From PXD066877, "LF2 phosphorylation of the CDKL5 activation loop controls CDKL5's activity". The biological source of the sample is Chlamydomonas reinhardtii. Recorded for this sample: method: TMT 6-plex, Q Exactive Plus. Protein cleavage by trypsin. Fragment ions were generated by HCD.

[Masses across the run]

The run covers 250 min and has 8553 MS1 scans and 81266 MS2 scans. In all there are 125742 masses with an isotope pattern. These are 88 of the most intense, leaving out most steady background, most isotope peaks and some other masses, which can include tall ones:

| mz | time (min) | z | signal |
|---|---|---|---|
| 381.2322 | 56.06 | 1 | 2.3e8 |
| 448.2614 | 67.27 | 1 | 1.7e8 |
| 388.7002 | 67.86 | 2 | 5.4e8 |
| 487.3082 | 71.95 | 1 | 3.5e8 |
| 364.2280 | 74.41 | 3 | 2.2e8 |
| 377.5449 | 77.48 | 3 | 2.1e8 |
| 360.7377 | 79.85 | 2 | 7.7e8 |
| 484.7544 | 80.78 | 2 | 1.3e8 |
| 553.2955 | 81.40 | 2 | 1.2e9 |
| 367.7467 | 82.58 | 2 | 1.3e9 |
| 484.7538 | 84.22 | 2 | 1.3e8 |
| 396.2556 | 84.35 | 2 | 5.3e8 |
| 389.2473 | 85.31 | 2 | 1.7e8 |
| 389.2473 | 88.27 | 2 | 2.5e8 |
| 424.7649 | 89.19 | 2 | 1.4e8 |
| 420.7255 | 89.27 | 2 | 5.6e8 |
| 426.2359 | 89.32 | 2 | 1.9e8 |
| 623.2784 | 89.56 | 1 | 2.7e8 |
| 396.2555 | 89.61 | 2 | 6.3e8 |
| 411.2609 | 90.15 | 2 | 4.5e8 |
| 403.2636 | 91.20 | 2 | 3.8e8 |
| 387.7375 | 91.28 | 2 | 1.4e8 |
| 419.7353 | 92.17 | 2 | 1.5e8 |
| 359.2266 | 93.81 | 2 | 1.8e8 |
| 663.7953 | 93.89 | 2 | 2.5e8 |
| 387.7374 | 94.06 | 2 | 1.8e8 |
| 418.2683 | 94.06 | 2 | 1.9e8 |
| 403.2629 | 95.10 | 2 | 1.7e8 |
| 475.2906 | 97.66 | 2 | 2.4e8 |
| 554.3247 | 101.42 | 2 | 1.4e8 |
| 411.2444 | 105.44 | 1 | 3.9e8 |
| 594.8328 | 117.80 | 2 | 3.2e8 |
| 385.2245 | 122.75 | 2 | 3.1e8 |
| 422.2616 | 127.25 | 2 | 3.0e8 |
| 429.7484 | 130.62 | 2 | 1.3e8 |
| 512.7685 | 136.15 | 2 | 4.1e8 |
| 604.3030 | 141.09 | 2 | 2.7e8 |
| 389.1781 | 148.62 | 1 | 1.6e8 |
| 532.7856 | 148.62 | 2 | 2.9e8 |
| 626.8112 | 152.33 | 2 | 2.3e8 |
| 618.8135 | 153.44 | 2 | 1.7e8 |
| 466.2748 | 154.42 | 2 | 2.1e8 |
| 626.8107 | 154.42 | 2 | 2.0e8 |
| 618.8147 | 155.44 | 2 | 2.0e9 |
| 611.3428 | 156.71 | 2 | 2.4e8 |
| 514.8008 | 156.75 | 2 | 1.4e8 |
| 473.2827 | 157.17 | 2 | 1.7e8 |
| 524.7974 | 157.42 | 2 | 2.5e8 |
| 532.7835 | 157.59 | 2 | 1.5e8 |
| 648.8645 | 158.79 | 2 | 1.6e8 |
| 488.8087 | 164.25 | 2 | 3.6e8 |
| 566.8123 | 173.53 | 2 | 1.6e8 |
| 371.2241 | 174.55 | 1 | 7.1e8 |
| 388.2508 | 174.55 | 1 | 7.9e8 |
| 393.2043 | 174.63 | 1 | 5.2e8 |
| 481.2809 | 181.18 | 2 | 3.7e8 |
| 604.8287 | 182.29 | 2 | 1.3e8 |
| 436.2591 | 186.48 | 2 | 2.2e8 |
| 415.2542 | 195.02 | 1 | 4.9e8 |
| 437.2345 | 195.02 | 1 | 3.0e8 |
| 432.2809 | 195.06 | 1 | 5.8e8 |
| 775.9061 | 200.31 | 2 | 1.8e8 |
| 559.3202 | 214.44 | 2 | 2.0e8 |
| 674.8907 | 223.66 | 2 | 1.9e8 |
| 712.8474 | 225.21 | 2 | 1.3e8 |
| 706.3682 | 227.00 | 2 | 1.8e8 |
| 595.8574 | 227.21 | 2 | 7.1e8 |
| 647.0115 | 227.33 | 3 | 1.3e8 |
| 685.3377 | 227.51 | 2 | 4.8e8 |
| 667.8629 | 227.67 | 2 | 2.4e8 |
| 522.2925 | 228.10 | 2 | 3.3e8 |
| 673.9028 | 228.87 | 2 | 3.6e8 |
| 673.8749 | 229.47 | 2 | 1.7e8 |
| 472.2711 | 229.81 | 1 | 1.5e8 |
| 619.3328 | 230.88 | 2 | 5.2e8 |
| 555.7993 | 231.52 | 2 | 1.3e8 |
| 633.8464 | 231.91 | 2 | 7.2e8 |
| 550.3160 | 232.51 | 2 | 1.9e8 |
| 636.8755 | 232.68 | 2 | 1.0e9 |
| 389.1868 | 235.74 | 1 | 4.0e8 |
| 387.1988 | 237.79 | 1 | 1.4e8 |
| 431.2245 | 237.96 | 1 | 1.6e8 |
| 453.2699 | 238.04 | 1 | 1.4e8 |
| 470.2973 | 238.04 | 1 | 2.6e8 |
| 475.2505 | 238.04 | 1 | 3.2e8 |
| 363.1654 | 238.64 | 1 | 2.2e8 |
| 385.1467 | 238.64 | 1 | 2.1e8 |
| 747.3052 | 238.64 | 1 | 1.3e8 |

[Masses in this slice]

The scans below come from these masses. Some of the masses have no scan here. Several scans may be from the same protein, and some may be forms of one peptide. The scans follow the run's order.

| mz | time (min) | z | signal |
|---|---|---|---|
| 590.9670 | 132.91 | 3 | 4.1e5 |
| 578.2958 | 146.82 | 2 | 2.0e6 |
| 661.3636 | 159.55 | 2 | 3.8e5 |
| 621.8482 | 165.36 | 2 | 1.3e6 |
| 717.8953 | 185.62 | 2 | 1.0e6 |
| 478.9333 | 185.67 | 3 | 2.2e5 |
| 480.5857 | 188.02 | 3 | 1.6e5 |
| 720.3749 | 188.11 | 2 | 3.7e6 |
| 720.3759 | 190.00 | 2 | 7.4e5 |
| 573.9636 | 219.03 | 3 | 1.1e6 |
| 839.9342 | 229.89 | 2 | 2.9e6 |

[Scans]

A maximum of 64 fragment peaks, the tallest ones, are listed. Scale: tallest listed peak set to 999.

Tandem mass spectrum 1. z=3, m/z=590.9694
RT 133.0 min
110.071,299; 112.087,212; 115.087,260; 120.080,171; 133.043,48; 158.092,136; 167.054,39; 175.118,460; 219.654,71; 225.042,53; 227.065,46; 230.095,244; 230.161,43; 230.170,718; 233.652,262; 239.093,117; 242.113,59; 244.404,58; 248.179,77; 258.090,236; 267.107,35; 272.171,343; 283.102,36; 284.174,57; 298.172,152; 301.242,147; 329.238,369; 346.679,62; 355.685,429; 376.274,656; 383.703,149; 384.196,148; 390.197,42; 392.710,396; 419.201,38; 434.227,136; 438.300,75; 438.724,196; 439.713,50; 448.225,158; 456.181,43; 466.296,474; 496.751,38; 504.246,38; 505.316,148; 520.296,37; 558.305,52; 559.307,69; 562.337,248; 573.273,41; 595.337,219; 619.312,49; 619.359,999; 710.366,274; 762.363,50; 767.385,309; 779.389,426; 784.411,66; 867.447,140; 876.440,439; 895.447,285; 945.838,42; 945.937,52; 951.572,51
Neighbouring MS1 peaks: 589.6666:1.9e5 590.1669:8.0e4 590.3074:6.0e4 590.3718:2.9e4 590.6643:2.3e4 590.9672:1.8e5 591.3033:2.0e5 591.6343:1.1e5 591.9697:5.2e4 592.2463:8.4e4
Possible peptides: {"[+229.1629]-VHEDGQPC[+57.0215]GGEK[+229.1629]": "99%"}
Protein: Inositol hexakisphosphate and diphosphoinositol-pentakisphosphate kinase (CHLRE_03g185500v5, A0A2K3DY21)
Peak identities:
- y4, 619.359
- intact tag, 230.170
- y1, 376.274
- b2, 466.296
- y6, 876.440
- b4++, 355.685
- y5, 779.389
- b1, 329.238
- b5, 767.385
- H immonium, 110.071
- b6, 895.447
- b4, 710.366
- b2++, 233.652
- y3, 562.337
- PC[+57.0215]-CO internal, 230.095
- PC[+57.0215] internal, 258.090
- b3, 595.337
- y6++, 438.724
- b6++, 448.225
- b3++, 298.172
- b5++, 384.196
- y2, 505.316
- a1, 301.242
- a6, 867.447
- a2, 438.300
- b4-H2O++, 346.679
- b6-NH3++, 439.713
- y5-NH3, 762.363
- C(cam) immonium, 133.043
- y5++, 390.197
- b7++, 496.751
- HE internal, 267.107

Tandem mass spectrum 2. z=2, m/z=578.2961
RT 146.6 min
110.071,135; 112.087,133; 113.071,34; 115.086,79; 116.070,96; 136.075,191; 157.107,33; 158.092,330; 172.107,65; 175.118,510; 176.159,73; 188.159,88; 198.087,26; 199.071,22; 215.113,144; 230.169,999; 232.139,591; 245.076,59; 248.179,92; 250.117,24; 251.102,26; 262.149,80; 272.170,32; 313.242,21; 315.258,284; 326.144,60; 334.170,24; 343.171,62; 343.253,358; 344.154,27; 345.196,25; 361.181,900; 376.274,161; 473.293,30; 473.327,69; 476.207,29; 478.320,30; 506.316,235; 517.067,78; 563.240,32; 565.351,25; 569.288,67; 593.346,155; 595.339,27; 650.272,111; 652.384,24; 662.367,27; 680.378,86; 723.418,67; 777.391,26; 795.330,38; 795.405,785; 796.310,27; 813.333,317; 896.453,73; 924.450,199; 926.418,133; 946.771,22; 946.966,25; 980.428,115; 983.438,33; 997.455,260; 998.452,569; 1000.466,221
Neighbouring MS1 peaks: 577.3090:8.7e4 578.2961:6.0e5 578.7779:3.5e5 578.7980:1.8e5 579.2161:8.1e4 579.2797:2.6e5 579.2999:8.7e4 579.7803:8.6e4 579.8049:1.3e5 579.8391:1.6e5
Possible peptides: {"[+229.1629]-IYSSDEGR": "99%"}
Protein: Inositol hexakisphosphate and diphosphoinositol-pentakisphosphate kinase (CHLRE_03g185500v5, A0A2K3DY21)
Peak identities:
- intact tag, 230.169
- y3, 361.181
- b5, 795.405
- y2, 232.139
- y1, 175.118
- b1, 343.253
- y1-NH3, 158.092
- y7, 813.333
- a1, 315.258
- b2, 506.316
- b6, 924.450
- Y immonium, 136.075
- b3, 593.346
- y2-NH3, 215.113
- R-NH3 immonium, 112.087
- y6, 650.272
- b4, 680.378
- a6, 896.453
- precursor-H2O++, 569.288
- y3-H2O, 343.171
- DE internal, 245.076
- y7-H2O, 795.330
- y1-H2O, 157.107
- y5, 563.240
- a2, 478.320
- y4, 476.207
- b4-H2O, 662.367
- y7-NH3, 796.310
- y3-NH3, 344.154
- b5-H2O, 777.391
- YS internal, 251.102
- a3, 565.351
- a4, 652.384

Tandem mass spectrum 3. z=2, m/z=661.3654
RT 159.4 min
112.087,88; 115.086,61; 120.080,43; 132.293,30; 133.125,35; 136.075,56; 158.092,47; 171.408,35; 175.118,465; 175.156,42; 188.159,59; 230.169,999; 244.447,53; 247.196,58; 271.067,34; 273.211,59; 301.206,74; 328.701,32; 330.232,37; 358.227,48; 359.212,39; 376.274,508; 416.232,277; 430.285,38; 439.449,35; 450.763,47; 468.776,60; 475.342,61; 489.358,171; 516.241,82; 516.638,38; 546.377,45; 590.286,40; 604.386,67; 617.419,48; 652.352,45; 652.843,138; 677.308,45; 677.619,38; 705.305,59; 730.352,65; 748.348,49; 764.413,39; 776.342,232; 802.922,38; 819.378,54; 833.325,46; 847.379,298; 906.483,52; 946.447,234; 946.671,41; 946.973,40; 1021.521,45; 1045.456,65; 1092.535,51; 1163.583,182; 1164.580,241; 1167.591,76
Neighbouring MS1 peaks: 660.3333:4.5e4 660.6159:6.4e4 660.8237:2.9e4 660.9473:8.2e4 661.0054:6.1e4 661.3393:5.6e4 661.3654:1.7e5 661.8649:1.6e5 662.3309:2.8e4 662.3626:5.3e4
Possible peptides: {"[+229.1629]-ADC[+57.0215]EAAVK[+229.1629]": "99%"}
Protein: Ketoreductase domain-containing protein (CHLRE_07g315750v5, A8I6B9)
Peak identities:
- intact tag, 230.169
- y1, 376.274
- b6, 847.379
- b2, 416.232
- b7, 946.447
- b5, 776.342
- precursor-NH3++, 652.843
- b1, 301.206
- y2, 475.342
- a1, 273.211
- b4, 705.305
- a6, 819.378
- y6, 906.483
- a5, 748.348
- y4, 617.419
- precursor-H2O++, 652.352
- a4, 677.308
- y3, 546.377
- y7, 1021.521

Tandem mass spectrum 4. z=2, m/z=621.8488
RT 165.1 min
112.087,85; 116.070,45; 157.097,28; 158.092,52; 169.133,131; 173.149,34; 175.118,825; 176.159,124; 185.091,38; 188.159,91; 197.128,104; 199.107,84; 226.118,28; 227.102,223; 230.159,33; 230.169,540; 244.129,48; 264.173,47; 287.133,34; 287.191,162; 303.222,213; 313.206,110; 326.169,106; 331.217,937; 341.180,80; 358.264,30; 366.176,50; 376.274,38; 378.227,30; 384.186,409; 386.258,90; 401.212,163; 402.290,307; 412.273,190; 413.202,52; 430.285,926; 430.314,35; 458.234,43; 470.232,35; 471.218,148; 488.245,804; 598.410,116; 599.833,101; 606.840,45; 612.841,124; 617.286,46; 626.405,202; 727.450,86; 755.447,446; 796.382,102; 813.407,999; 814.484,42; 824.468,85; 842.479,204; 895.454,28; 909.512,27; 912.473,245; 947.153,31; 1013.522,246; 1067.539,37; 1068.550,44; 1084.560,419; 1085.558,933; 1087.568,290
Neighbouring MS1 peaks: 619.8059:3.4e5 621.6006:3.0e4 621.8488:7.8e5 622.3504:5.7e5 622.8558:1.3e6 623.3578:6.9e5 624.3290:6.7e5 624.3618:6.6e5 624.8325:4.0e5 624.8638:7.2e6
Possible peptides: {"[+229.1629]-TVPVESPER": "99%"}
Protein: Inositol hexakisphosphate and diphosphoinositol-pentakisphosphate kinase (CHLRE_03g185500v5, A0A2K3DY21)
Peak identities:
- y7, 813.407
- b1, 331.217
- b2, 430.285
- y1, 175.118
- y4, 488.245
- intact tag, 230.169
- b5, 755.447
- y3-NH3, 384.186
- a2, 402.290
- y8, 912.473
- PE internal, 227.102
- a1, 303.222
- b6, 842.479
- b4, 626.405
- b2-H2O, 412.273
- y3, 401.212
- y4-NH3, 471.218
- VP-CO internal, 169.133
- precursor-H2O++, 612.841
- a4, 598.410
- PVE internal, 326.169
- VP internal, 197.128
- y7-NH3, 796.382
- a5, 727.450
- b6-H2O, 824.468
- R-NH3 immonium, 112.087
- PE-CO internal, 199.107
- y1-NH3, 158.092
- PVES internal, 413.202
- y5, 617.286
- a6, 814.484
- SP internal, 185.091
- y4-H2O, 470.232
- y2-NH3, 287.133
- y8-NH3, 895.454
- SP-CO internal, 157.097

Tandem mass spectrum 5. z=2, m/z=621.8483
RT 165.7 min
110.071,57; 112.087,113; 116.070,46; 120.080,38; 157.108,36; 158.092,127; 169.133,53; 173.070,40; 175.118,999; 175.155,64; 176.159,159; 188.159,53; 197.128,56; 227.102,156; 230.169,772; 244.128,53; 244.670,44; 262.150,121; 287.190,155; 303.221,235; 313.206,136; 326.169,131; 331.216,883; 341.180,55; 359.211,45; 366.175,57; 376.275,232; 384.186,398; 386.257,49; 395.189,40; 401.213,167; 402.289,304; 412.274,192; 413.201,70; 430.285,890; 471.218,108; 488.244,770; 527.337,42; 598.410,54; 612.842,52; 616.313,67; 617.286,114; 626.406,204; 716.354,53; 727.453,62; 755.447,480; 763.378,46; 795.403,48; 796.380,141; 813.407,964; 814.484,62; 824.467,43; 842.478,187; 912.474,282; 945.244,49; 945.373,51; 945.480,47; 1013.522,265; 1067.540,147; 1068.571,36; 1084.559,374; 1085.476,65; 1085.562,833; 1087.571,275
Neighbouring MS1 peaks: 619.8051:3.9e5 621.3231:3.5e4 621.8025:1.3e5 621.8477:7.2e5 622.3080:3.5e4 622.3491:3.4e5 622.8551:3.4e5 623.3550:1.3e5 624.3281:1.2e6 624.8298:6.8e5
The same precursor as scan 4. Shared peaks include scan 4's b5, b6, y1, y3, y4, y5, y7 and y8.
Possible peptides: {"[+229.1629]-TVPVESPER": "99%"}
Protein: Inositol hexakisphosphate and diphosphoinositol-pentakisphosphate kinase (CHLRE_03g185500v5, A0A2K3DY21)
Peak identities:
- y1, 175.118
- y7, 813.407
- b2, 430.285
- b1, 331.216
- intact tag, 230.169
- y4, 488.244
- b5, 755.447
- y3-NH3, 384.186
- a2, 402.289
- y8, 912.474
- a1, 303.221
- b4, 626.406
- b2-H2O, 412.274
- b6, 842.478
- y3, 401.213
- PE internal, 227.102
- y7-NH3, 796.380
- PVE internal, 326.169
- y1-NH3, 158.092
- y5, 617.286
- R-NH3 immonium, 112.087
- y4-NH3, 471.218
- PVES internal, 413.201
- a5, 727.453
- a6, 814.484
- VP internal, 197.128
- a4, 598.410
- y6, 716.354
- VP-CO internal, 169.133
- precursor-H2O++, 612.842
- y7-H2O, 795.403
- b6-H2O, 824.467
- b3, 527.337
- b8, 1068.571
- y1-H2O, 157.108

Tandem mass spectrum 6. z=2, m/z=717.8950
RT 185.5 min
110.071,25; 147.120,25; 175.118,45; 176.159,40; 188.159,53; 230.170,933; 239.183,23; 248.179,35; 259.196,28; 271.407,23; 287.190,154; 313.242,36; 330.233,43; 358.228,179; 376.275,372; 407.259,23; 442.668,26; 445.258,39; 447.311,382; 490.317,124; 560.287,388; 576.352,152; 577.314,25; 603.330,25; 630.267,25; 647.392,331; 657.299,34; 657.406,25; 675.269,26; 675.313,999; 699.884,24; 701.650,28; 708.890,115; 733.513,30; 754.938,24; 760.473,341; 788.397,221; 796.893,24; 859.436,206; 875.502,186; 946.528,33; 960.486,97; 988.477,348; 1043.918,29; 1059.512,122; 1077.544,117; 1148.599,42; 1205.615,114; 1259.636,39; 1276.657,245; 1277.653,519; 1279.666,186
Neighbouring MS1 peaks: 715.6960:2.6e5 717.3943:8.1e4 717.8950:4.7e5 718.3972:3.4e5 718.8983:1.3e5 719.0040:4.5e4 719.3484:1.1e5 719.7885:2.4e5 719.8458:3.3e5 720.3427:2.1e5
Possible peptides: {"[+229.1629]-GASDDIAEAK[+229.1629]": "99%"}
Protein: Inositol hexakisphosphate and diphosphoinositol-pentakisphosphate kinase (CHLRE_03g185500v5, A0A2K3DY21)
Peak identities:
- b5, 675.313
- intact tag, 230.170
- b4, 560.287
- y2, 447.311
- y1, 376.275
- b8, 988.477
- y5, 760.473
- y4, 647.392
- b6, 788.397
- b7, 859.436
- y6, 875.502
- b2, 358.228
- b1, 287.190
- y3, 576.352
- b9, 1059.512
- precursor-H2O++, 708.890
- a8, 960.486
- a2, 330.233
- y9, 1148.599
- b3, 445.258
- b5-H2O, 657.299
- a1, 259.196

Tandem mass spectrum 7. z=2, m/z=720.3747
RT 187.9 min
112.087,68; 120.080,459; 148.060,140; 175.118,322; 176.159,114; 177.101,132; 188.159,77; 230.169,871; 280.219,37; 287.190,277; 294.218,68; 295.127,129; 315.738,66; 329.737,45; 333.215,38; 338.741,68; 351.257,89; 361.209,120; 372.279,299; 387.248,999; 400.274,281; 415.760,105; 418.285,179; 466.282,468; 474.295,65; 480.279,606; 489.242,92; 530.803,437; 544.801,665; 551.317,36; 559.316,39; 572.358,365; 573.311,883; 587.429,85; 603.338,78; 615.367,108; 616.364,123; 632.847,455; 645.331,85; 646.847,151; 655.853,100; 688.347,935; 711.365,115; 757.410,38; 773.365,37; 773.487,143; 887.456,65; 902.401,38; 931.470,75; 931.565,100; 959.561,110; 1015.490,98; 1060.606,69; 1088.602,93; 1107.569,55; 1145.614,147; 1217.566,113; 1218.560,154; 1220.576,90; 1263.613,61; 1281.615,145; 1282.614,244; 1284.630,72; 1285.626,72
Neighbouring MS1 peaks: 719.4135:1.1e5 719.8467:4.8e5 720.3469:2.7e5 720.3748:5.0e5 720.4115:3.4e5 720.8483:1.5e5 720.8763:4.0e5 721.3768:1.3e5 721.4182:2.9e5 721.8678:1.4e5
Possible peptides: {"[+229.1629]-K[+229.1629]ADGEEGFE": "99%"}
Protein: NAD-dependent epimerase/dehydratase domain-containing protein (CHLRE_01g019250v5, A8HPS2)
Peak identities:
- b7++, 573.311
- intact tag, 230.169
- b6++, 544.801
- b5++, 480.279
- F immonium, 120.080
- b8++, 646.847
- b7, 1145.614
- b3, 773.487
- y1, 148.060
- y2, 295.127
- precursor-H2O++, 711.365
- b5, 959.561
- b4++, 415.760
- b6, 1088.602
- b1, 587.429
- a6, 1060.606

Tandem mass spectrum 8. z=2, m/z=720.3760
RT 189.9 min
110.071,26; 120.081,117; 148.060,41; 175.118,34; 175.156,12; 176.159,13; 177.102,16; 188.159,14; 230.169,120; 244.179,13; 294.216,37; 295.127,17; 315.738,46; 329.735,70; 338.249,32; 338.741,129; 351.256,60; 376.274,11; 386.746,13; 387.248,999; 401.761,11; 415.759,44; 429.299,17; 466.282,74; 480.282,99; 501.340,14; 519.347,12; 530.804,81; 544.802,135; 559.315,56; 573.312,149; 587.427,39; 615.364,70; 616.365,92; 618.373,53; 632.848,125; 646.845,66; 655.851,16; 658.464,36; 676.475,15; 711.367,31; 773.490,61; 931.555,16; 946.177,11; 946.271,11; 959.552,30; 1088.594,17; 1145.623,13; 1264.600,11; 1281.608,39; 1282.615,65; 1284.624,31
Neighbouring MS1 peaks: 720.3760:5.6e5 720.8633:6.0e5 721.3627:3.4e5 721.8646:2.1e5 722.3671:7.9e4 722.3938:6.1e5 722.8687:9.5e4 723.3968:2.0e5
Same precursor as scan 7, but 2 min later. The peaks in common include that scan's b5++, b6, b6++, b7, b7++, b8++, y1 and y2.
Possible peptides: {"[+229.1629]-K[+229.1629]ADGEEGFE": "99%"}
Protein: NAD-dependent epimerase/dehydratase domain-containing protein (CHLRE_01g019250v5, A8HPS2)
Peak identities:
- b7++, 573.312
- b6++, 544.802
- intact tag, 230.169
- F immonium, 120.081
- b5++, 480.282
- b8++, 646.845
- b3, 773.490
- b4++, 415.759
- y1, 148.060
- b1, 587.427
- b2, 658.464
- precursor-H2O++, 711.367
- b5, 959.552
- y2, 295.127
- b6, 1088.594
- a5, 931.555
- b7, 1145.623

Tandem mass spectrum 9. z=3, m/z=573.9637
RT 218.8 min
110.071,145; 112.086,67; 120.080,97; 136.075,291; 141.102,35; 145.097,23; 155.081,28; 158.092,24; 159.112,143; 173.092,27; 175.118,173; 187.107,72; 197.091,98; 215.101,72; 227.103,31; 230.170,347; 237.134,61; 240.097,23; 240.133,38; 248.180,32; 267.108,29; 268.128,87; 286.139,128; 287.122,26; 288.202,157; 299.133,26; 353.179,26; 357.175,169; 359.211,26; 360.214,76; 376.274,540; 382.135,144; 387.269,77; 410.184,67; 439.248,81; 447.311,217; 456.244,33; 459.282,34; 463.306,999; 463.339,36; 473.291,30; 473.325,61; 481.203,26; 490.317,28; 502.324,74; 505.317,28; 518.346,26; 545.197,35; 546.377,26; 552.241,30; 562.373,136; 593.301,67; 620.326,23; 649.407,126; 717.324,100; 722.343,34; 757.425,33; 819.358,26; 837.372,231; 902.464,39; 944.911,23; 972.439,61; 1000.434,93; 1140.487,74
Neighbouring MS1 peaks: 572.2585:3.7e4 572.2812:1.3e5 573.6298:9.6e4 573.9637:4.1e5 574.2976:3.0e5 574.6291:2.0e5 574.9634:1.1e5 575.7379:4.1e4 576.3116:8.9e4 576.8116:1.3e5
Possible peptides: {"[+42.0106]-ATAAVHEDYASVSK[+229.1629]": "99%"}
Protein: NAD-dependent epimerase/dehydratase domain-containing protein (CHLRE_01g019250v5, A8HPS2)
Peak identities:
- y2, 463.306
- y1, 376.274
- intact tag, 230.170
- Y immonium, 136.075
- b8, 837.372
- b4, 357.175
- H immonium, 110.071
- HED internal, 382.135
- y3, 562.373
- b3, 286.139
- y4, 649.407
- b2-H2O, 197.091
- b9, 1000.434
- b3-H2O, 268.128
- b11-H2O, 1140.487
- a2, 187.107
- b2, 215.101
- b6, 593.301
- b8-H2O++, 410.184
- a9, 972.439
- VH internal, 237.134
- HEDY internal, 545.197
- b7, 722.343
- b5, 456.244
- HE internal, 267.108
- TA-H2O internal, 155.081
- TA internal, 173.092
- b8-H2O, 819.358
- VHED internal, 481.203
- TA-CO internal, 145.097

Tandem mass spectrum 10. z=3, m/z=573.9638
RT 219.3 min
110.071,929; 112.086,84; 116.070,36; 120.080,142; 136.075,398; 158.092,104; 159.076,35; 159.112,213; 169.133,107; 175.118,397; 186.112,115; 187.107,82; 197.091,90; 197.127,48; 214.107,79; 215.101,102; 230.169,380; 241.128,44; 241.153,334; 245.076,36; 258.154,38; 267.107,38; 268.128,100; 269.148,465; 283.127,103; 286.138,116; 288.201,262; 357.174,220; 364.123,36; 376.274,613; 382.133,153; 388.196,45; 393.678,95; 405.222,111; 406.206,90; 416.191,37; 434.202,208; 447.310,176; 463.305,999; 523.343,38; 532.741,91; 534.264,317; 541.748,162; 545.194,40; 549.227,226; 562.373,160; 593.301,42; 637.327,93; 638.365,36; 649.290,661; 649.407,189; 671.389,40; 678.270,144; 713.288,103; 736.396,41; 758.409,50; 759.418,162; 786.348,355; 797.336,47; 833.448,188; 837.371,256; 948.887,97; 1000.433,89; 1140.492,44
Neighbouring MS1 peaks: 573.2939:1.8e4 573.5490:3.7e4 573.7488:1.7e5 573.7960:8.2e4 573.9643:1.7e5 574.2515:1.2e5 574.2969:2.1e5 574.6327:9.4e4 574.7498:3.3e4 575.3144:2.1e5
Same precursor as scan 9. The peaks in common include scan 9's b4, b6, b8, b9, y1, y2, y3 and y4.
Possible peptides: {"[+42.0106]-ATAAVHEDYASVSK[+229.1629]": "99%"}
Protein: NAD-dependent epimerase/dehydratase domain-containing protein (CHLRE_01g019250v5, A8HPS2)
Peak identities:
- y2, 463.305
- H immonium, 110.071
- y1, 376.274
- Y immonium, 136.075
- intact tag, 230.169
- b8, 837.371
- b4, 357.174
- y4, 649.407
- y3, 562.373
- HED internal, 382.133
- b3, 286.138
- b2, 215.101
- b3-H2O, 268.128
- b2-H2O, 197.091
- b9, 1000.433
- a2, 187.107
- b11-H2O, 1140.492
- b6, 593.301
- HEDY internal, 545.194
- HED-H2O internal, 364.123

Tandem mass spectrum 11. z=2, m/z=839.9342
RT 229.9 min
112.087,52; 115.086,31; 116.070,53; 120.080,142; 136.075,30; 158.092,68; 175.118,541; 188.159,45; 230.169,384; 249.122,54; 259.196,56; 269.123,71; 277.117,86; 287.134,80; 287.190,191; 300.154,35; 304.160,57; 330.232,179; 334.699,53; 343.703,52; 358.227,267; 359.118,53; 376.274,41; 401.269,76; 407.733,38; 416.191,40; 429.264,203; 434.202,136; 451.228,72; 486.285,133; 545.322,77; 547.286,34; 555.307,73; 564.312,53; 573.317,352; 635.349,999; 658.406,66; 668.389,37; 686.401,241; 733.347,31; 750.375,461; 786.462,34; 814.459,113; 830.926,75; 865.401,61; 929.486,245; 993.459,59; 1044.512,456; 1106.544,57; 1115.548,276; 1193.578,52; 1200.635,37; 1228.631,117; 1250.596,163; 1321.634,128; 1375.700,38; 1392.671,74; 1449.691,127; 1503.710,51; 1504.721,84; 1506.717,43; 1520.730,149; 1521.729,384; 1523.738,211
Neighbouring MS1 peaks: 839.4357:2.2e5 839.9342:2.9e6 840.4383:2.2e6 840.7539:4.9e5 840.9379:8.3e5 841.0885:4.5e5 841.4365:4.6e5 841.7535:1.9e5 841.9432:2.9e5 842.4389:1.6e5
Possible peptides: {"[+229.1629]-GAAGSLQDDALFER": "99%"}
Protein: Ion transport domain-containing protein (CHLRE_10g422750v5, A0A2K3D9A7)
Peak identities:
- y5, 635.349
- y1, 175.118
- y6, 750.375
- b9, 1044.512
- intact tag, 230.169
- b5, 573.317
- b10, 1115.548
- b2, 358.227
- b8, 929.486
- b6, 686.401
- b3, 429.264
- b1, 287.190
- a2, 330.232
- y11, 1250.596
- F immonium, 120.080
- y3-NH3, 434.202
- b4, 486.285
- y12, 1321.634
- b11, 1228.631
- b7, 814.459
- FE internal, 277.117
- y2-NH3, 287.134
- a5, 545.322
- a3, 401.269
- precursor-H2O++, 830.926
- y13, 1392.671
- b5-H2O, 555.307
- y3, 451.228
- y1-NH3, 158.092
- a6, 658.406
- y7, 865.401
- y8, 993.459
- y9, 1106.544
- y2, 304.160
- a1, 259.196
- FE-CO internal, 249.122
- y4, 564.312
- QDD internal, 359.118
- y10, 1193.578
- R-NH3 immonium, 112.087
- b12, 1375.700
- b6-H2O, 668.389
- a11, 1200.635
- DAL internal, 300.154
- y4-NH3, 547.286
- a7, 786.462
- y6-NH3, 733.347

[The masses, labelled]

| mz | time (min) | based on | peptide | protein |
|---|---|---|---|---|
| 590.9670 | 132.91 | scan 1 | [+229.1629]-VHEDGQPC[+57.0215]GGEK[+229.1629] | Inositol hexakisphosphate and diphosphoinositol-pentakisphosphate kinase (A0A2K3DY21) |
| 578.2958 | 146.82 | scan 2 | [+229.1629]-IYSSDEGR | Inositol hexakisphosphate and diphosphoinositol-pentakisphosphate kinase (A0A2K3DY21) |
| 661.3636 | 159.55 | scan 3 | [+229.1629]-ADC[+57.0215]EAAVK[+229.1629] | Ketoreductase domain-containing protein (A8I6B9) |
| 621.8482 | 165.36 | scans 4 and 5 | [+229.1629]-TVPVESPER | Inositol hexakisphosphate and diphosphoinositol-pentakisphosphate kinase (A0A2K3DY21) |
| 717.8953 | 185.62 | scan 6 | [+229.1629]-GASDDIAEAK[+229.1629] | Inositol hexakisphosphate and diphosphoinositol-pentakisphosphate kinase (A0A2K3DY21) |
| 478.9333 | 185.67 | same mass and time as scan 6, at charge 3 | [+229.1629]-GASDDIAEAK[+229.1629] | Inositol hexakisphosphate and diphosphoinositol-pentakisphosphate kinase (A0A2K3DY21) |
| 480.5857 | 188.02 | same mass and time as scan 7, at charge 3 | [+229.1629]-K[+229.1629]ADGEEGFE | NAD-dependent epimerase/dehydratase domain-containing protein (A8HPS2) |
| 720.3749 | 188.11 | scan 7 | [+229.1629]-K[+229.1629]ADGEEGFE | NAD-dependent epimerase/dehydratase domain-containing protein (A8HPS2) |
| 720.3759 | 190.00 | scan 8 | [+229.1629]-K[+229.1629]ADGEEGFE | NAD-dependent epimerase/dehydratase domain-containing protein (A8HPS2) |
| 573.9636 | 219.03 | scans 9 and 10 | [+42.0106]-ATAAVHEDYASVSK[+229.1629] | NAD-dependent epimerase/dehydratase domain-containing protein (A8HPS2) |
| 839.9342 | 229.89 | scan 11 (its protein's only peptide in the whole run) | [+229.1629]-GAAGSLQDDALFER | Ion transport domain-containing protein (A0A2K3D9A7) (rests on one peptide) |

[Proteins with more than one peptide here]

- Scans 1, 2, 4, 5 and 6: 4 peptides of Inositol hexakisphosphate and diphosphoinositol-pentakisphosphate kinase (CHLRE_03g185500v5, A0A2K3DY21). These scans cover residues 642-649, 690-699, 1034-1045 and 1414-1422 of its 1583 residues.
- Scans 7, 8, 9 and 10: 2 peptides of NAD-dependent epimerase/dehydratase domain-containing protein (CHLRE_01g019250v5, A8HPS2). These scans cover residues 2-15 and 376-384 of its 384 residues.